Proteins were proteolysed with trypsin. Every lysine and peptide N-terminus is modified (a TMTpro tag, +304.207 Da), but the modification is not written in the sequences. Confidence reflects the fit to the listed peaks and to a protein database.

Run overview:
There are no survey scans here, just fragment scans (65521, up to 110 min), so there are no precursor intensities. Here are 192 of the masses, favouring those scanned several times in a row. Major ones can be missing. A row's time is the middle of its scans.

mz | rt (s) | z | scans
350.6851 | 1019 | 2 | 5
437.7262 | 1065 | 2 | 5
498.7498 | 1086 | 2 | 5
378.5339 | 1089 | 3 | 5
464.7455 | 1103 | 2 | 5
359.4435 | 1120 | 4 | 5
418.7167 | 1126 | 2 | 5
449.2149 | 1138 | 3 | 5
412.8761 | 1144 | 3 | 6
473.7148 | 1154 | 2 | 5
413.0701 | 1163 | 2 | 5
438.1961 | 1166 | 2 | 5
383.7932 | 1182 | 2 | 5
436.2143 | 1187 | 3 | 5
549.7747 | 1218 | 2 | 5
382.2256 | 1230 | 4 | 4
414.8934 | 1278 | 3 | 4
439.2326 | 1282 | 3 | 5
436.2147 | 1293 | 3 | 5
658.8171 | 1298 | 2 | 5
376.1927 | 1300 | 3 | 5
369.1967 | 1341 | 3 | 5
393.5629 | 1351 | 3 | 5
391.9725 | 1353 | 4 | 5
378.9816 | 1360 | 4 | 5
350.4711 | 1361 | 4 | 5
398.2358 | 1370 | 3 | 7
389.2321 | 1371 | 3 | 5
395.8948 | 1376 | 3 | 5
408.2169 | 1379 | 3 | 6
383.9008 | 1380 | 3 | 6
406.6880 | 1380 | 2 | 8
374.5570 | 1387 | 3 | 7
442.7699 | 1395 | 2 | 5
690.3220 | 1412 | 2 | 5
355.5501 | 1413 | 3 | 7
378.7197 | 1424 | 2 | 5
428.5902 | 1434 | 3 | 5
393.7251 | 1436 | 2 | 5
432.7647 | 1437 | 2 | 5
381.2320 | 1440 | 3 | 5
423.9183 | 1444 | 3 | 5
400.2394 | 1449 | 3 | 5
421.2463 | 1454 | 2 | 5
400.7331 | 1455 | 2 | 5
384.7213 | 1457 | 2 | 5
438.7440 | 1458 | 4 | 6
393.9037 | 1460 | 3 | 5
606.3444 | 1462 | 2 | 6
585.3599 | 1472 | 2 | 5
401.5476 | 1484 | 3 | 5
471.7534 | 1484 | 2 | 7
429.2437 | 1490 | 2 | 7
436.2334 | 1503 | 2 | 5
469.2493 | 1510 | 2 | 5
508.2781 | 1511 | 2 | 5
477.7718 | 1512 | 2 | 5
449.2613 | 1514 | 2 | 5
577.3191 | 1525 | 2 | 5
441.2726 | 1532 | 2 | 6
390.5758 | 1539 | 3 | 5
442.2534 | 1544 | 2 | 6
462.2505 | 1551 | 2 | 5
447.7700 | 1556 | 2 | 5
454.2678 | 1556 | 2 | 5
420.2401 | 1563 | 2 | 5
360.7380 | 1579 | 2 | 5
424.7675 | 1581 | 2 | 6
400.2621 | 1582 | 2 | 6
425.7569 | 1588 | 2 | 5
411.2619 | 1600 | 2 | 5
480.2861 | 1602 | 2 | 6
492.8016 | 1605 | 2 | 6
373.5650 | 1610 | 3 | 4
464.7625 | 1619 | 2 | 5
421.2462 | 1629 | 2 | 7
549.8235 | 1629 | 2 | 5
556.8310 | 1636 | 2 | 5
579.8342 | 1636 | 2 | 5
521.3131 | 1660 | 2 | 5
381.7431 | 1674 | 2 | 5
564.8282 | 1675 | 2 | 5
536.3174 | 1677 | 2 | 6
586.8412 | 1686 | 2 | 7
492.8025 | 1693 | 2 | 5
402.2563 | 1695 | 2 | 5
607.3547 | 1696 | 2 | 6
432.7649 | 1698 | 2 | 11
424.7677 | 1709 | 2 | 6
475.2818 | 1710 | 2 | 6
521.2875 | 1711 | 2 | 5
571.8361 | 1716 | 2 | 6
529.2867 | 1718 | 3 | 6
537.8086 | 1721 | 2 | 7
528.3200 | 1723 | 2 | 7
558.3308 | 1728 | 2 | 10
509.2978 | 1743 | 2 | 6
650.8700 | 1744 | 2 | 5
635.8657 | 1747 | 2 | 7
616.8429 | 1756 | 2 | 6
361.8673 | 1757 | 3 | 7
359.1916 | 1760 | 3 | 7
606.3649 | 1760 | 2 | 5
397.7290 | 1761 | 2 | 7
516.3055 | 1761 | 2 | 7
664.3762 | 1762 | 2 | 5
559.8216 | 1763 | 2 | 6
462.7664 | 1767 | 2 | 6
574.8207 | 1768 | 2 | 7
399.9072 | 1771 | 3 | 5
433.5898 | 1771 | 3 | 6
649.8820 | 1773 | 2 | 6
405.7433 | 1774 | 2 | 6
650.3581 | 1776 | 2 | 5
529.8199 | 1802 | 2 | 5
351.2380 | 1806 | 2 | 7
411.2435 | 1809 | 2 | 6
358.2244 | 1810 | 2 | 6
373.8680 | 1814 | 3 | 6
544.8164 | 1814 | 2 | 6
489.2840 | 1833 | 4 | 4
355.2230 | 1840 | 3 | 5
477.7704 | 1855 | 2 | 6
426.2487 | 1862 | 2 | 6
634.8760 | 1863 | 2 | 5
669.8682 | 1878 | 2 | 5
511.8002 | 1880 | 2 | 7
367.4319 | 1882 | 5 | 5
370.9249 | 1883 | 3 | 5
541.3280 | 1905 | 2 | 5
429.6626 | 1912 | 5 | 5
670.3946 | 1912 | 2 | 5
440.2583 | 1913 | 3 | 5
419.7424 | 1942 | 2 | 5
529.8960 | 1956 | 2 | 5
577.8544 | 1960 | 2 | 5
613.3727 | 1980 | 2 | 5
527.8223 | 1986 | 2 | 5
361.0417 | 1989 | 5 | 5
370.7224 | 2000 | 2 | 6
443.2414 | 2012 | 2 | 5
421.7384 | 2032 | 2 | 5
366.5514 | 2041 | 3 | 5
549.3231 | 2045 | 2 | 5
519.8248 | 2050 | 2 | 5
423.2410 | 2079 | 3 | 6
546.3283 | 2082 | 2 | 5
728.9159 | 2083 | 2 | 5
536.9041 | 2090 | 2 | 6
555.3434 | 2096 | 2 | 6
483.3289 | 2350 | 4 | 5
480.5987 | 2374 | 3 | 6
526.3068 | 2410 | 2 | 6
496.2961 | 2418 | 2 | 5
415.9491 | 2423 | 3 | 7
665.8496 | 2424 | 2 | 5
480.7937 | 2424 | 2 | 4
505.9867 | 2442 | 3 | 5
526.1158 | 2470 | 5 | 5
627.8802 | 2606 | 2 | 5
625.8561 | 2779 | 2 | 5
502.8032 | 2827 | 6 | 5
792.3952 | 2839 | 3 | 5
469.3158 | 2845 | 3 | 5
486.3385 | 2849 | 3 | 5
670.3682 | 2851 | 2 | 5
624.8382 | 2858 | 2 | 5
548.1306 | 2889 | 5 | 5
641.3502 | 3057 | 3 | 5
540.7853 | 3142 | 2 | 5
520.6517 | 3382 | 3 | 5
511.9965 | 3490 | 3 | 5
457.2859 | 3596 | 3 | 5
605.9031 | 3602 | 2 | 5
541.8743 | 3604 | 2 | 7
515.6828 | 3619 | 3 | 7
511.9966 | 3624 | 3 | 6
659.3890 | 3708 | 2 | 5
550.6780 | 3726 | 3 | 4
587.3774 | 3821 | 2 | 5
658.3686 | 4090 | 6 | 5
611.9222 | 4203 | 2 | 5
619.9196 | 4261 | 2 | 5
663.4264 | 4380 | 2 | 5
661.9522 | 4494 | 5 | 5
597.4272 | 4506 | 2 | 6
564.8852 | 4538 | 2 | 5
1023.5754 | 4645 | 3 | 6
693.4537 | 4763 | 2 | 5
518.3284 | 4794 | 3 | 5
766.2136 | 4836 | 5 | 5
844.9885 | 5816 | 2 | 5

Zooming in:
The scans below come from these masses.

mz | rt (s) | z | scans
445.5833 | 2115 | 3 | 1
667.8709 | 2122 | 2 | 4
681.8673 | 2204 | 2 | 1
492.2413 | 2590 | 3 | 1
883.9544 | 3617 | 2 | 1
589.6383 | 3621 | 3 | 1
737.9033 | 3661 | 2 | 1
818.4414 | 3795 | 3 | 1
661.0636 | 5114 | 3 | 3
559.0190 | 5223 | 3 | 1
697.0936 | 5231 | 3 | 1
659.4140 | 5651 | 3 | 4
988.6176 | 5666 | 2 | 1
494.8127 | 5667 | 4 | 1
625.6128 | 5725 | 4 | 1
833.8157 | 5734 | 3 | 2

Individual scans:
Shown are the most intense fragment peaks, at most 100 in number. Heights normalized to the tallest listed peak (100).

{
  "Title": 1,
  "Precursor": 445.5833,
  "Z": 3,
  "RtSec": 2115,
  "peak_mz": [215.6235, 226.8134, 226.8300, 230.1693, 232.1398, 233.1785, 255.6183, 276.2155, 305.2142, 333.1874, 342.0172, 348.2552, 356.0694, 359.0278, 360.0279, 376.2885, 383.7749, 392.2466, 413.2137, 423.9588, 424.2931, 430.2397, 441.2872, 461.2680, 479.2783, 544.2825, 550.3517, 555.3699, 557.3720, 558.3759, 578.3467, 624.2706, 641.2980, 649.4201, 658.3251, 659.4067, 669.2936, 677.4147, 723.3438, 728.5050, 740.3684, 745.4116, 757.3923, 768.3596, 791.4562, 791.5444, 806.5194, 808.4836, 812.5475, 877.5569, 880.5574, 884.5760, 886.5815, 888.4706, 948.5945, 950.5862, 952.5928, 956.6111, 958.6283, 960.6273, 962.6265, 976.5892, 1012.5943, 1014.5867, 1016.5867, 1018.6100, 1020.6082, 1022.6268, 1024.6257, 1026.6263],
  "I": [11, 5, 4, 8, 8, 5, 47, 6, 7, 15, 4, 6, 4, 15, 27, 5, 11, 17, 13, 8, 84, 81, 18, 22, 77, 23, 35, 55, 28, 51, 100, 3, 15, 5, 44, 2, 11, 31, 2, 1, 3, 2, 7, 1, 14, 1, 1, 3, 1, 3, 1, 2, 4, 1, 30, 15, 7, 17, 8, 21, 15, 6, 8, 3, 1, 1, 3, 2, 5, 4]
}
Call: SSVVNNPTGR
Est. probability: 0.99
Other contenders: nothing close
Annotation: {"215.6235": "y4++", "232.1398": "y2", "305.2142": "tag ion", "333.1874": "y3", "392.2466": "b1", "413.2137": "y4-NH3", "430.2397": "y4", "461.2680": "b2-H2O", "479.2783": "b2", "544.2825": "y5", "550.3517": "a3", "578.3467": "b3", "641.2980": "y6-NH3", "649.4201": "a4", "658.3251": "y6", "659.4067": "b4-H2O", "677.4147": "b4", "740.3684": "y7-NH3", "757.3923": "y7", "791.4562": "b5", "888.4706": "b6-NH3"}

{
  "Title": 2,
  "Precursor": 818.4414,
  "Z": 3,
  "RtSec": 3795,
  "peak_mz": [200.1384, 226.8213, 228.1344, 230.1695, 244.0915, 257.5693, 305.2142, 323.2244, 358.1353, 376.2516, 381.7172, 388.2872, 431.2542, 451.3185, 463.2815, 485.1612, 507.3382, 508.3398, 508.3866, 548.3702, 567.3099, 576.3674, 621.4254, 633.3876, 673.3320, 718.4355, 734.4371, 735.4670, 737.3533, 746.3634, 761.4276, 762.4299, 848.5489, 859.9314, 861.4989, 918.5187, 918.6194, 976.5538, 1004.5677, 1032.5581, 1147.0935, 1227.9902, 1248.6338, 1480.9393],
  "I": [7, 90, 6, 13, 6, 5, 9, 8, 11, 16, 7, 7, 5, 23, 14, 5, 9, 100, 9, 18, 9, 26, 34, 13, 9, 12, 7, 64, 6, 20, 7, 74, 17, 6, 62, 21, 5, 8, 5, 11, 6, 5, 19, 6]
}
Call: ASIGQ(deam)VGNTDNENINLGK
Est. probability: 0.99
Other contenders: nothing close
Annotation: {"200.1384": "internal-NI-CO", "228.1344": "internal-NI", "244.0915": "internal-NE", "305.2142": "tag ion", "358.1353": "internal-NEN", "376.2516": "b1", "451.3185": "y1", "463.2815": "b2", "508.3398": "y2", "548.3702": "a3", "576.3674": "b3", "621.4254": "y3", "633.3876": "b4", "718.4355": "y4-NH3", "734.4371": "a5", "735.4670": "y4", "762.4299": "b5", "848.5489": "y5", "861.4989": "b6", "918.5187": "b7", "1004.5677": "a8", "1032.5581": "b8", "1248.6338": "b10"}

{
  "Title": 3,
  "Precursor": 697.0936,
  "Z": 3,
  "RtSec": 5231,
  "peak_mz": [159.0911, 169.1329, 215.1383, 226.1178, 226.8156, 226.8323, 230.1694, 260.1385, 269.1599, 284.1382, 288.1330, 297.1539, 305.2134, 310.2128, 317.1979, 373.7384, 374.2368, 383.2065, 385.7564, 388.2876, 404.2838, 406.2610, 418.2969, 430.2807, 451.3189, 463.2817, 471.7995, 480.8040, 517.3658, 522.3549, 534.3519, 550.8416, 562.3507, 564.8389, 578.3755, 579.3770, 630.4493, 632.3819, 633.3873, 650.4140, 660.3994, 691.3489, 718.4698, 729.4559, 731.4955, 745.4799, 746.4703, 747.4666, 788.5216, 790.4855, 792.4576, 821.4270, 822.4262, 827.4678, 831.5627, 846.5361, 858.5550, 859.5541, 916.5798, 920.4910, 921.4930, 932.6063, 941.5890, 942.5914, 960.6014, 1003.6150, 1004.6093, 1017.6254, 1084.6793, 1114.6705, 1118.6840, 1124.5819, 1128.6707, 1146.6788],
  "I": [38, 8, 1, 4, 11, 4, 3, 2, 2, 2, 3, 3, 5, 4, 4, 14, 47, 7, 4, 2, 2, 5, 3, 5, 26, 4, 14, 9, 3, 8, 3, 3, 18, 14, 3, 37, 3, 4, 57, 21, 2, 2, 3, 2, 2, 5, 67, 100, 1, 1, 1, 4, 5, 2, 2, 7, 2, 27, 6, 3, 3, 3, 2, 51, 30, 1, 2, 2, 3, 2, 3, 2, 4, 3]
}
Call: TGVALLTWPVPAGAK
Est. probability: 0.99
Other contenders: nothing close
Annotation: {"159.0911": "imm. W", "215.1383": "internal-LT", "226.1178": "internal-PAG", "260.1385": "internal-TW-CO", "284.1382": "internal-WP", "288.1330": "internal-TW", "297.1539": "internal-PAGA", "305.2134": "tag ion", "317.1979": "y4-NH3++", "374.2368": "y5++", "383.2065": "internal-WPV", "406.2610": "b1", "451.3189": "y1", "463.2817": "b2", "522.3549": "y2", "534.3519": "a3", "562.3507": "b3", "579.3770": "y3", "633.3873": "b4", "650.4140": "y4", "746.4703": "b5", "747.4666": "y5", "831.5627": "a6", "846.5361": "y6", "859.5541": "b6", "932.6063": "a7", "942.5914": "b7-H2O", "960.6014": "b7", "1118.6840": "a8", "1128.6707": "b8-H2O", "1146.6788": "b8"}

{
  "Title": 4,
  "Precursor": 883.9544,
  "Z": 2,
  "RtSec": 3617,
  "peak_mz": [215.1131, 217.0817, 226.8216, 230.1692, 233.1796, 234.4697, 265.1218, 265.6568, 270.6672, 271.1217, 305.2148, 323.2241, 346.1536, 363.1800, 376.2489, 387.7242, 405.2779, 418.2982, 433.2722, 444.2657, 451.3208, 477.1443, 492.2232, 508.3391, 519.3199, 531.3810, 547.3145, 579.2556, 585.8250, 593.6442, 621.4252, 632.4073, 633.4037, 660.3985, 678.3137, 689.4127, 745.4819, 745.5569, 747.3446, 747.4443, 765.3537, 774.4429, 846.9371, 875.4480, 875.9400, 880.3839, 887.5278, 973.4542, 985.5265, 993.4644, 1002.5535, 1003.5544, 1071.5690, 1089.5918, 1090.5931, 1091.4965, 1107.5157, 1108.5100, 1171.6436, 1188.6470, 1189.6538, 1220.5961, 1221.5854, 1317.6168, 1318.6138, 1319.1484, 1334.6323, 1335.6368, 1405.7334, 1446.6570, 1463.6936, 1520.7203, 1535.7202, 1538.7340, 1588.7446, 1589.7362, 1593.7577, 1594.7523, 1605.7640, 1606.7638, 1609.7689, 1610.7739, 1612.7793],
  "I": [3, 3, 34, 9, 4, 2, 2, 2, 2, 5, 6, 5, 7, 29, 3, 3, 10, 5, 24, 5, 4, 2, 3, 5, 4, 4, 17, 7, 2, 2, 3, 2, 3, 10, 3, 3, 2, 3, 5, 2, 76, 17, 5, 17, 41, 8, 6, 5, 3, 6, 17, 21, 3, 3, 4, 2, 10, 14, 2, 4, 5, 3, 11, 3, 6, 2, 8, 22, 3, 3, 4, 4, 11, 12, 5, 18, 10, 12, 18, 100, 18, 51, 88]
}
Call: QNLNIDSVSEMRG
Est. probability: 0.99
Other contenders: nothing close
Annotation: {"215.1131": "y2-NH3", "305.2148": "tag ion", "346.1536": "y3-NH3", "363.1800": "y3", "405.2779": "a1", "433.2722": "b1", "492.2232": "y4", "519.3199": "a2", "547.3145": "b2", "579.2556": "y5", "632.4073": "a3", "660.3985": "b3", "747.3446": "y7-H2O", "765.3537": "y7", "774.4429": "b4", "875.4480": "parent-NH3++", "880.3839": "y8", "887.5278": "b5", "985.5265": "b6-NH3", "993.4644": "y9", "1002.5535": "b6", "1003.5544": "b6 isotope", "1071.5690": "b7-H2O", "1089.5918": "b7", "1107.5157": "y10", "1108.5100": "y10 isotope", "1188.6470": "b8", "1189.6538": "b8 isotope", "1220.5961": "y11", "1317.6168": "y12-NH3", "1334.6323": "y12"}

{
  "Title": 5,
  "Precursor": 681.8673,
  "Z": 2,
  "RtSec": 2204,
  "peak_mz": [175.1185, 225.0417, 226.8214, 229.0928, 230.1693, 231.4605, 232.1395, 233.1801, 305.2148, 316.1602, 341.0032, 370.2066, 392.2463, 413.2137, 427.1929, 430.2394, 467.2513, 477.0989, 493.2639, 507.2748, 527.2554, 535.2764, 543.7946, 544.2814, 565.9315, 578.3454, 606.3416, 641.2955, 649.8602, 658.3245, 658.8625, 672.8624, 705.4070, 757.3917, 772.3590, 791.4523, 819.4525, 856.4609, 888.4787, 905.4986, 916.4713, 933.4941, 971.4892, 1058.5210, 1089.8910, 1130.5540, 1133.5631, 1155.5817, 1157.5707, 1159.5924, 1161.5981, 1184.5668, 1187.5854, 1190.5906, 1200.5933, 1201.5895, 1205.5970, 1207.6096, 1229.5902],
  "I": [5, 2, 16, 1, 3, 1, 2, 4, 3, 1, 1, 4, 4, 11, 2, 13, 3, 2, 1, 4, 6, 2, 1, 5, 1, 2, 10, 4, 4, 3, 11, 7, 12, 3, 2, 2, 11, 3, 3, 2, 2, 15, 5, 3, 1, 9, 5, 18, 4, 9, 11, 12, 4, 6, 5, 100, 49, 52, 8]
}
Compared with scan 1, the neutral mass is about 27.99 Da heavier. Shared peaks include scan 1's b1, y2, y4, y5, y6 and y7. Shifted by that mass: scan 1's b2 to 507.2748, b3 to 606.3416, b4 to 705.4070, b5 to 819.4525.
Call: SS(fo)VVNNPTGR
Est. probability: 0.90
Other contenders: nothing close
Annotation: {"175.1185": "y1", "232.1395": "y2", "305.2148": "tag ion", "316.1602": "y3-NH3", "392.2463": "b1", "413.2137": "y4-NH3", "427.1929": "internal-NNPT", "430.2394": "y4", "507.2748": "b2", "527.2554": "y5-NH3", "544.2814": "y5", "578.3454": "a3", "606.3416": "b3", "641.2955": "y6-NH3", "658.3245": "y6", "672.8624": "parent-H2O++", "705.4070": "b4", "757.3917": "y7", "791.4523": "a5", "819.4525": "b5", "856.4609": "y8", "905.4986": "a6", "916.4713": "b6-NH3", "933.4941": "b6", "971.4892": "y9"}

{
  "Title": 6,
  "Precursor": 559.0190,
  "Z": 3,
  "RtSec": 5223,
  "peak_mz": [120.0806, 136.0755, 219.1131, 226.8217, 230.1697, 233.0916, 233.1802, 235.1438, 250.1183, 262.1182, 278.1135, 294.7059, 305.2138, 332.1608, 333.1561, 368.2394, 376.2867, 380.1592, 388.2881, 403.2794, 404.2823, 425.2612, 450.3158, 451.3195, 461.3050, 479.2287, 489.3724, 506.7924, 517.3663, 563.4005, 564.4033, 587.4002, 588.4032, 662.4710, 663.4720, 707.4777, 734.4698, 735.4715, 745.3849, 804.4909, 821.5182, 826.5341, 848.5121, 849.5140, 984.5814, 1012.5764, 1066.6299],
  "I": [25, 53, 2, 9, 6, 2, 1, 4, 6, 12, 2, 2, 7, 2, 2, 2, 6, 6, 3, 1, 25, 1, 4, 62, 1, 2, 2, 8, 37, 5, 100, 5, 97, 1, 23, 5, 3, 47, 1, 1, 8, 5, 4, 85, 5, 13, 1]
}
Call: VLAFNYVLK
Est. probability: 0.99
Other contenders: nothing close
Annotation: {"120.0806": "imm. F", "136.0755": "imm. Y", "219.1131": "internal-AF", "250.1183": "internal-NY-CO", "262.1182": "internal-FN", "278.1135": "internal-NY", "305.2138": "tag ion", "333.1561": "internal-AFN", "376.2867": "a1", "404.2823": "b1", "451.3195": "y1", "489.3724": "a2", "517.3663": "b2", "564.4033": "y2", "588.4032": "b3", "663.4720": "y3", "707.4777": "a4", "735.4715": "b4", "821.5182": "a5", "826.5341": "y4", "849.5140": "b5", "984.5814": "a6", "1012.5764": "b6"}

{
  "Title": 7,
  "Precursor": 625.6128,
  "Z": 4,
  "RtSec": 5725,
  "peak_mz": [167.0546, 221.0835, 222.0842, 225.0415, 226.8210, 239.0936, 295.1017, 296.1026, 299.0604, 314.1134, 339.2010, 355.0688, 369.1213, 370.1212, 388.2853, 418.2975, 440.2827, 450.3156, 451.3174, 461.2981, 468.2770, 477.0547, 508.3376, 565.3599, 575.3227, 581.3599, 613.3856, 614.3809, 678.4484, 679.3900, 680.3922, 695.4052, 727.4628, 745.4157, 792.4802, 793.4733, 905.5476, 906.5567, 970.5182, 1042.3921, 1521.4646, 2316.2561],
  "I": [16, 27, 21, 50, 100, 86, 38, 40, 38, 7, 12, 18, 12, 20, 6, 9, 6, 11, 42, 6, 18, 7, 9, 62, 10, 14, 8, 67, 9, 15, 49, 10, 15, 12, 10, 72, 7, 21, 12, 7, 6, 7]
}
Call: YINTSSPLQSVVDLLGGK
Est. probability: 0.98
Other contenders: nothing close
Annotation: {"339.2010": "internal-PLQ", "440.2827": "a1", "451.3174": "y1", "468.2770": "b1", "508.3376": "y2", "565.3599": "y3", "581.3599": "b2", "678.4484": "y4", "695.4052": "b3", "906.5567": "y6", "970.5182": "b6"}

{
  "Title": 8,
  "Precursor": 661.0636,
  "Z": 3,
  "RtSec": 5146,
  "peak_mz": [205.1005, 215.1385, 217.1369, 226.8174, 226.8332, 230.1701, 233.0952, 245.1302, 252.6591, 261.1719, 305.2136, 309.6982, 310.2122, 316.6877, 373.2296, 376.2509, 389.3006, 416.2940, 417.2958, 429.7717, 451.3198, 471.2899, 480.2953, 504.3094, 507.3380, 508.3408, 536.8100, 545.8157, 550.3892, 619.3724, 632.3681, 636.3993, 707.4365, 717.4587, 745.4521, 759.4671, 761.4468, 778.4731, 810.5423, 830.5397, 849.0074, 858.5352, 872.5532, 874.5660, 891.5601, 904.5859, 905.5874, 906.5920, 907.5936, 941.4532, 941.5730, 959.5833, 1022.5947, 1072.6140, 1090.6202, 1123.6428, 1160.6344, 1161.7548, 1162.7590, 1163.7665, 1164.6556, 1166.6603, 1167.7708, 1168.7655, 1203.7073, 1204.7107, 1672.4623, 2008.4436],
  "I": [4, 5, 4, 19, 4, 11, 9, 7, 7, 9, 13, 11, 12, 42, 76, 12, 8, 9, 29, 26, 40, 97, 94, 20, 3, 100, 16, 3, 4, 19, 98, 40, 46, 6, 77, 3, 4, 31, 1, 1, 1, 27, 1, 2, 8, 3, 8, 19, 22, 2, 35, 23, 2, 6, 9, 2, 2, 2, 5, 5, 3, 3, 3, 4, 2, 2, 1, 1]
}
Call: AQQLITMLAAQGK
Est. probability: 0.99
Other contenders: nothing close
Annotation: {"205.1005": "internal-TM-CO", "215.1385": "internal-IT", "217.1369": "internal-ML-CO", "233.0952": "internal-TM", "245.1302": "internal-ML", "305.2136": "tag ion", "376.2509": "b1", "451.3198": "y1", "504.3094": "b2", "508.3408": "y2", "619.3724": "y3-NH3", "632.3681": "b3", "636.3993": "y3", "707.4365": "y4", "717.4587": "a4", "745.4521": "b4", "761.4468": "y5-NH3", "778.4731": "y5", "830.5397": "a5", "858.5352": "b5", "891.5601": "y6", "941.5730": "b6-H2O", "959.5833": "b6", "1022.5947": "y7", "1072.6140": "b7-H2O", "1090.6202": "b7", "1123.6428": "y8", "1203.7073": "b8", "1204.7107": "b8 isotope"}

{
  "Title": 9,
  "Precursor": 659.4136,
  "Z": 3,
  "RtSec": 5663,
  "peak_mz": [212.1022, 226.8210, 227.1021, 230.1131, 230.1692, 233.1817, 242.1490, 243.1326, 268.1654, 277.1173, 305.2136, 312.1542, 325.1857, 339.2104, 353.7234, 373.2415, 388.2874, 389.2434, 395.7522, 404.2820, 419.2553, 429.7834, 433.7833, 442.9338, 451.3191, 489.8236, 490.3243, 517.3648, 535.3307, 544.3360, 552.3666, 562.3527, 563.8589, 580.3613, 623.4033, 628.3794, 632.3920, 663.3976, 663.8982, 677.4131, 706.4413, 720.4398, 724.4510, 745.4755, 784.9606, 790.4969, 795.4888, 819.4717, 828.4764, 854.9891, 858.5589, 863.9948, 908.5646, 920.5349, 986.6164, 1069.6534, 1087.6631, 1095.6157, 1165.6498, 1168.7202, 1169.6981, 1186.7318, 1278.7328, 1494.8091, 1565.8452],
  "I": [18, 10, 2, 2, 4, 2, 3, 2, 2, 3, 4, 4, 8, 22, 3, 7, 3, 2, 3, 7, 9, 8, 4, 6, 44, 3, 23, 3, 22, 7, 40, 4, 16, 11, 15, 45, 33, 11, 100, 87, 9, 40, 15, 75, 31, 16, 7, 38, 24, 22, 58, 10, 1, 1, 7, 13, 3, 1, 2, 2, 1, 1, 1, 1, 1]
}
Call: VLDLLQTVIPEK
Est. probability: 0.99
Other contenders: nothing close
Annotation: {"305.2136": "tag ion", "339.2104": "y3++", "395.7522": "y4++", "404.2820": "b1", "451.3191": "y1", "517.3648": "b2", "562.3527": "y2-H2O", "580.3613": "y2", "632.3920": "b3", "677.4131": "y3", "745.4755": "b4", "790.4969": "y4", "858.5589": "b5", "986.6164": "b6", "1069.6534": "b7-H2O", "1087.6631": "b7", "1168.7202": "b8-H2O", "1169.6981": "b8-NH3", "1186.7318": "b8"}
Apparently also in the isolation window: EKIFEALESALATATK [z=4] - y2 552.3666, y3 623.4033, y4 724.4510, y5 795.4888, y6 908.5646

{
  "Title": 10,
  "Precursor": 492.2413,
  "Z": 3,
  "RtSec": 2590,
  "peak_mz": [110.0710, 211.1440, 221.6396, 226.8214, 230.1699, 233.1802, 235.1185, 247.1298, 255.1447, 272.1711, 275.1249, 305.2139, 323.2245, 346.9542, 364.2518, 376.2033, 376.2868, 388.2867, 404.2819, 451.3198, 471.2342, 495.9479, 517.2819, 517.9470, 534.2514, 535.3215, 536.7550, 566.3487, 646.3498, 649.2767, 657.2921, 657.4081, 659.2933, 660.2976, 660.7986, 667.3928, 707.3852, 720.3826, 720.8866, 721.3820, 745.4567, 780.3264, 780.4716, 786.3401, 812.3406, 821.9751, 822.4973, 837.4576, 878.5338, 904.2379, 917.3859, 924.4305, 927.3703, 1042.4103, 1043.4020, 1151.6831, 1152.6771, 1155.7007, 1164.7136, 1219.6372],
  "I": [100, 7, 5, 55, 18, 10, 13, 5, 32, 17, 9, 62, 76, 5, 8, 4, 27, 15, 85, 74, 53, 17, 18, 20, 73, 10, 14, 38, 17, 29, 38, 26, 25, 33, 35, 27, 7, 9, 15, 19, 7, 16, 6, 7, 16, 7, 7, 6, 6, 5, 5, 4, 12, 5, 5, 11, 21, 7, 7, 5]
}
Call: SRDYDMMPR
Est. probability: 0.98
Other contenders: nothing close
Annotation: {"255.1447": "y2-NH3", "272.1711": "y2", "305.2139": "tag ion", "364.2518": "a1", "471.2342": "b5++", "534.2514": "y4", "536.7550": "b6++", "646.3498": "b3-NH3", "649.2767": "y5", "812.3406": "y6", "924.4305": "b5-NH3", "927.3703": "y7"}

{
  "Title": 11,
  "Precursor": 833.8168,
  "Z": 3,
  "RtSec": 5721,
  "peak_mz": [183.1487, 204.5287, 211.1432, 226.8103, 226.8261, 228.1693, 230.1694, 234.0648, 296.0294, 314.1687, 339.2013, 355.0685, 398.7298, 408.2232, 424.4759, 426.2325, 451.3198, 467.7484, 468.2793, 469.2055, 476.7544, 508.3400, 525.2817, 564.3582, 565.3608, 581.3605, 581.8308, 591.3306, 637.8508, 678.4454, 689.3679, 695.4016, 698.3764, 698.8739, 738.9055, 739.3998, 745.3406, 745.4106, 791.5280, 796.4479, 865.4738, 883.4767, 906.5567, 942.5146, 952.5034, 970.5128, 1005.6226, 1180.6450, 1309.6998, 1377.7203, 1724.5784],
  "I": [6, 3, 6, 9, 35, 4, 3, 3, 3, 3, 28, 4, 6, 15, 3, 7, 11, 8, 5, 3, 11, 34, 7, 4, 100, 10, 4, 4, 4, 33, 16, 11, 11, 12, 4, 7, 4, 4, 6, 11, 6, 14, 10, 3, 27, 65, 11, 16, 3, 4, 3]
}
Same neutral mass as scan 7, at another charge and at about the same time. Recurring here: that scan's b2, b3, b6, y1, y2, y3, y4 and y6.
Call: YINTSSPLQSVVDLLGGK
Est. probability: 0.99
Other contenders: nothing close
Annotation: {"183.1487": "internal-PL-CO", "211.1432": "internal-PL", "314.1687": "internal-VVD", "339.2013": "internal-PLQ", "426.2325": "internal-SPLQ", "451.3198": "y1", "468.2793": "b1", "508.3400": "y2", "565.3608": "y3", "581.3605": "b2", "678.4454": "y4", "695.4016": "b3", "791.5280": "y5", "796.4479": "b4", "865.4738": "b5-H2O", "883.4767": "b5", "906.5567": "y6", "942.5146": "a6", "952.5034": "b6-H2O", "970.5128": "b6", "1005.6226": "y7", "1180.6450": "b8", "1377.7203": "b10-H2O"}

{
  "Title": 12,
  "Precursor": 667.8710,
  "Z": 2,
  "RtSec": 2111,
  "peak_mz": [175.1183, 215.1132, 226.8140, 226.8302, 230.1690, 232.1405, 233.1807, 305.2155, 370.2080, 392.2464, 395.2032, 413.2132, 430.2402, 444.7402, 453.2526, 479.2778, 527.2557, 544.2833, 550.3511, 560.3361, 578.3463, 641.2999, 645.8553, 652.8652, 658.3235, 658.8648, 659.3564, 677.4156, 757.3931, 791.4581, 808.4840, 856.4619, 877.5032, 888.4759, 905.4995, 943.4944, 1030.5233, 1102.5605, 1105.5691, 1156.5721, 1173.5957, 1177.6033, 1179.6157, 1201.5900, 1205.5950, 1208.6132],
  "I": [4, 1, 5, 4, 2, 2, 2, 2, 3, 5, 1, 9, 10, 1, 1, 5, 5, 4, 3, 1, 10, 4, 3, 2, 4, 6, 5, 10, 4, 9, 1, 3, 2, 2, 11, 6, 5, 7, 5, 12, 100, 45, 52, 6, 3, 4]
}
Same neutral mass as scan 1, in a different charge state and at about the same time. The peaks in common include that scan's b3, b4, b5, y2, y4, y5, y6 and y7.
Call: SSVVNNPTGR
Est. probability: 0.99
Other contenders: nothing close
Annotation: {"175.1183": "y1", "215.1132": "y2-NH3", "232.1405": "y2", "305.2155": "tag ion", "392.2464": "b1", "413.2132": "y4-NH3", "430.2402": "y4", "479.2778": "b2", "527.2557": "y5-NH3", "544.2833": "y5", "550.3511": "a3", "560.3361": "b3-H2O", "578.3463": "b3", "641.2999": "y6-NH3", "658.3235": "y6", "658.8648": "parent-H2O++", "659.3564": "parent-NH3++", "677.4156": "b4", "757.3931": "y7", "791.4581": "b5", "856.4619": "y8", "877.5032": "a6", "888.4759": "b6-NH3", "905.4995": "b6", "943.4944": "y9"}

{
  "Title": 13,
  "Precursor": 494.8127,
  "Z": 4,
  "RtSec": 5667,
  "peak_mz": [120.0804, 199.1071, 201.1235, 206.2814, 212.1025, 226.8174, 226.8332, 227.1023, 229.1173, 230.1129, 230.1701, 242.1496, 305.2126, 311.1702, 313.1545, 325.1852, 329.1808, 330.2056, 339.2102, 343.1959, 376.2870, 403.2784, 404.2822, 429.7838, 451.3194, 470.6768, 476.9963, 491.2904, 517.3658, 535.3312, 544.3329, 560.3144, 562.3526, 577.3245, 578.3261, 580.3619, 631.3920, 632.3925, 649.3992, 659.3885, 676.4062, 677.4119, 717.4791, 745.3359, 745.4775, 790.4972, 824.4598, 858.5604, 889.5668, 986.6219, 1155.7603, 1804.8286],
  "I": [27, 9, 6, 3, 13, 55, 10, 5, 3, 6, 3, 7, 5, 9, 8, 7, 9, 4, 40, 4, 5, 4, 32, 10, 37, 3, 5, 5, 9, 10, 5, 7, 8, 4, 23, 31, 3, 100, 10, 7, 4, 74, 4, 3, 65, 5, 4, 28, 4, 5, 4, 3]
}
Same neutral mass as scan 9, in a different charge state and at about the same time. Recurring here: that scan's b4, b5, b6, y1, y2, y3, y3++ and y4.
Call: VLDLLQTVIPEK
Est. probability: 0.99
Other contenders: nothing close
Annotation: {"199.1071": "internal-PE-CO", "201.1235": "internal-TV", "212.1025": "internal-QT-H2O", "227.1023": "internal-PE", "229.1173": "internal-LD", "230.1129": "internal-QT", "242.1496": "internal-LQ", "305.2126": "tag ion", "311.1702": "internal-QTV-H2O", "325.1852": "internal-LQT-H2O", "329.1808": "internal-QTV", "330.2056": "y3-H2O++", "339.2102": "y3++", "343.1959": "internal-LQT", "376.2870": "a1", "404.2822": "b1", "451.3194": "y1", "517.3658": "b2", "562.3526": "y2-H2O", "580.3619": "y2", "632.3925": "b3", "677.4119": "y3", "717.4791": "a4", "745.4775": "b4", "790.4972": "y4", "858.5604": "b5", "889.5668": "y5", "986.6219": "b6"}

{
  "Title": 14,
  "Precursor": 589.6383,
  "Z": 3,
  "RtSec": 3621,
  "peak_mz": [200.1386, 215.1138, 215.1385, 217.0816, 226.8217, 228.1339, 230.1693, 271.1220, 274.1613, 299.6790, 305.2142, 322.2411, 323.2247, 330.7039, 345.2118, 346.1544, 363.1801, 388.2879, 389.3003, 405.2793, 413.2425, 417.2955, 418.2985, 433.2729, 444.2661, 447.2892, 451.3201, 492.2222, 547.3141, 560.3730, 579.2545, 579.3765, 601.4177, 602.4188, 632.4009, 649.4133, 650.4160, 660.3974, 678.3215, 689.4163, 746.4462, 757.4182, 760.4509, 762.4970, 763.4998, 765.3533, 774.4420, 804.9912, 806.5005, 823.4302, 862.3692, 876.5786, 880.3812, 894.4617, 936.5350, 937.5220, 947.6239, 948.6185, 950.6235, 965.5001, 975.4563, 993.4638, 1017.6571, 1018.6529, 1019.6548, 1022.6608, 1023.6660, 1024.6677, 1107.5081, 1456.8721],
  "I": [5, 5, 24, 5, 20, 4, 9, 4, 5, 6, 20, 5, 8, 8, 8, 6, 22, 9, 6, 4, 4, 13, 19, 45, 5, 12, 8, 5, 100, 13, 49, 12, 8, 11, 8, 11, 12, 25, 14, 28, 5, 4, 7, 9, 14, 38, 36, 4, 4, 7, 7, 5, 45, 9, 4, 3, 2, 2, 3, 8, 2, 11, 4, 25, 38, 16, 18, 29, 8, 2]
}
Same neutral mass as scan 4, in a different charge state and at about the same time. Recurring here: that scan's b4, y3, y4, y5, y7, y8, y9 and y10.
Call: QNLNIDSVSEMRG
Est. probability: 0.99
Other contenders: nothing close
Annotation: {"200.1386": "internal-NL-CO", "215.1138": "y2-NH3", "217.0816": "internal-SE", "228.1339": "internal-NL", "305.2142": "tag ion", "346.1544": "y3-NH3", "363.1801": "y3", "405.2793": "a1", "433.2729": "b1", "492.2222": "y4", "547.3141": "b2", "579.2545": "y5", "632.4009": "a3", "660.3974": "b3", "678.3215": "y6", "746.4462": "a4", "757.4182": "b4-NH3", "765.3533": "y7", "774.4420": "b4", "862.3692": "y8-H2O", "880.3812": "y8", "975.4563": "y9-H2O", "993.4638": "y9", "1107.5081": "y10"}
Apparently also in the isolation window: AAIEAAGGKIEE [z=3] - b2 447.2892, b3 560.3730, b4 689.4163, b5 760.4509, y6 936.5350

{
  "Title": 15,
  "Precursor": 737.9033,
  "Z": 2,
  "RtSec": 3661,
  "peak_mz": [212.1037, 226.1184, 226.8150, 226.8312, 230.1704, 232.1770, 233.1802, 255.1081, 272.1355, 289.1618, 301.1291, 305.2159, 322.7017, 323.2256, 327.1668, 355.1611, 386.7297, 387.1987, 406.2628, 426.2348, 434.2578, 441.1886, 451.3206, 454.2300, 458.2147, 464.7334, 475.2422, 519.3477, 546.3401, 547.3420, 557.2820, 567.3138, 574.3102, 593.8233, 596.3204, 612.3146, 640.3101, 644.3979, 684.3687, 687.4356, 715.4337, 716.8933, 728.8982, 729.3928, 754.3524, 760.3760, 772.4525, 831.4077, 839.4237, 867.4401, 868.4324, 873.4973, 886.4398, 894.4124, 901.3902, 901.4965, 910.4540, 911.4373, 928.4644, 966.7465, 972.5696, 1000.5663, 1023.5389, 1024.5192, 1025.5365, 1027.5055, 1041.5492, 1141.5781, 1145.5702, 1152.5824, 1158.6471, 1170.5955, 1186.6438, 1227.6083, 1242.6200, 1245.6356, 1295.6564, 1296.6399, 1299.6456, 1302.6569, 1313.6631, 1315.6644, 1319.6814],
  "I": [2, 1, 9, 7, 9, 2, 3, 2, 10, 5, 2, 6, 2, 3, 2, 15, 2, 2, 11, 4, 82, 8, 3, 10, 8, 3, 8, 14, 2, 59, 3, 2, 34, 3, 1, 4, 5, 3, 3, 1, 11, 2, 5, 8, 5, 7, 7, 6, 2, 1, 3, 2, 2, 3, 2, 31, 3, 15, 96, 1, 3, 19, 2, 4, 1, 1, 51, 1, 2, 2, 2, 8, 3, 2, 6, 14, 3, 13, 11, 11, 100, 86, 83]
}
Call: EIPAGEVWNR
Est. probability: 0.99
Other contenders: nothing close
Annotation: {"226.1184": "internal-PAG", "272.1355": "y2-NH3", "289.1618": "y2", "301.1291": "internal-WN", "305.2159": "tag ion", "355.1611": "internal-PAGE", "406.2628": "a1", "434.2578": "b1", "454.2300": "internal-PAGEV", "458.2147": "y3-NH3", "464.7334": "y8++", "475.2422": "y3", "519.3477": "a2", "547.3420": "b2", "557.2820": "y4-NH3", "574.3102": "y4", "640.3101": "internal-PAGEVW", "644.3979": "b3", "687.4356": "a4", "715.4337": "b4", "728.8982": "parent-H2O++", "729.3928": "parent-NH3++", "760.3760": "y6", "772.4525": "b5", "831.4077": "y7", "873.4973": "a6", "901.4965": "b6", "910.4540": "y8-H2O", "911.4373": "y8-NH3", "928.4644": "y8", "972.5696": "a7", "1000.5663": "b7", "1023.5389": "y9-H2O", "1024.5192": "y9-NH3", "1041.5492": "y9", "1158.6471": "a8", "1186.6438": "b8"}

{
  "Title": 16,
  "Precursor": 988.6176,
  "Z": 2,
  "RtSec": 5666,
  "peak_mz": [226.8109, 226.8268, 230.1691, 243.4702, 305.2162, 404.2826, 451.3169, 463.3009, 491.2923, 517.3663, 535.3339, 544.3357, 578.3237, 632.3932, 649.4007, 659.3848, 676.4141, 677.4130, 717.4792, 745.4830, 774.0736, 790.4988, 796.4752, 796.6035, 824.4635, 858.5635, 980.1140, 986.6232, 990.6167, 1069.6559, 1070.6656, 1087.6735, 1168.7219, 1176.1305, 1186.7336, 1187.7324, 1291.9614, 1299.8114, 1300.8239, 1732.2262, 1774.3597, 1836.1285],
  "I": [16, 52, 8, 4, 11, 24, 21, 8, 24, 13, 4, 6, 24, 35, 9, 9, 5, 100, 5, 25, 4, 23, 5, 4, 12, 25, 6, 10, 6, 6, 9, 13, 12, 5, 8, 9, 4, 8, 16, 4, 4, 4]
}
Same neutral mass as scan 13, at another charge and at about the same time. Recurring here: scan 13's b2, b3, b4, b5, b6, y1, y3 and y4.
Call: VLDLLQTVIPEK
Est. probability: 0.99
Other contenders: nothing close
Annotation: {"305.2162": "tag ion", "404.2826": "b1", "451.3169": "y1", "517.3663": "b2", "632.3932": "b3", "677.4130": "y3", "717.4792": "a4", "745.4830": "b4", "790.4988": "y4", "858.5635": "b5", "980.1140": "parent-NH3++", "986.6232": "b6", "990.6167": "y6", "1069.6559": "b7-H2O", "1087.6735": "b7", "1168.7219": "b8-H2O", "1186.7336": "b8", "1187.7324": "b8 isotope", "1299.8114": "b9"}

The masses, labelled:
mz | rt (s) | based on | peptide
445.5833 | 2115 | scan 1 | SSVVNNPTGR
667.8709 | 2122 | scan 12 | SSVVNNPTGR
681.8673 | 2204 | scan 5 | SS(fo)VVNNPTGR
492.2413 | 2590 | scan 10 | SRDYDMMPR
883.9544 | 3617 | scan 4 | QNLNIDSVSEMRG
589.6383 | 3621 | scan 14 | QNLNIDSVSEMRG
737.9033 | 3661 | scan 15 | EIPAGEVWNR
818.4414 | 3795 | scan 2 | ASIGQ(deam)VGNTDNENINLGK
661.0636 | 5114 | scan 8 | AQQLITMLAAQGK
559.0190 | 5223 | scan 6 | VLAFNYVLK
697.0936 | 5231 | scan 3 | TGVALLTWPVPAGAK
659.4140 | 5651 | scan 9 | VLDLLQTVIPEK
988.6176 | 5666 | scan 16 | VLDLLQTVIPEK
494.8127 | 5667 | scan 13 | VLDLLQTVIPEK
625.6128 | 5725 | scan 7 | YINTSSPLQSVVDLLGGK
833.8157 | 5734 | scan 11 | YINTSSPLQSVVDLLGGK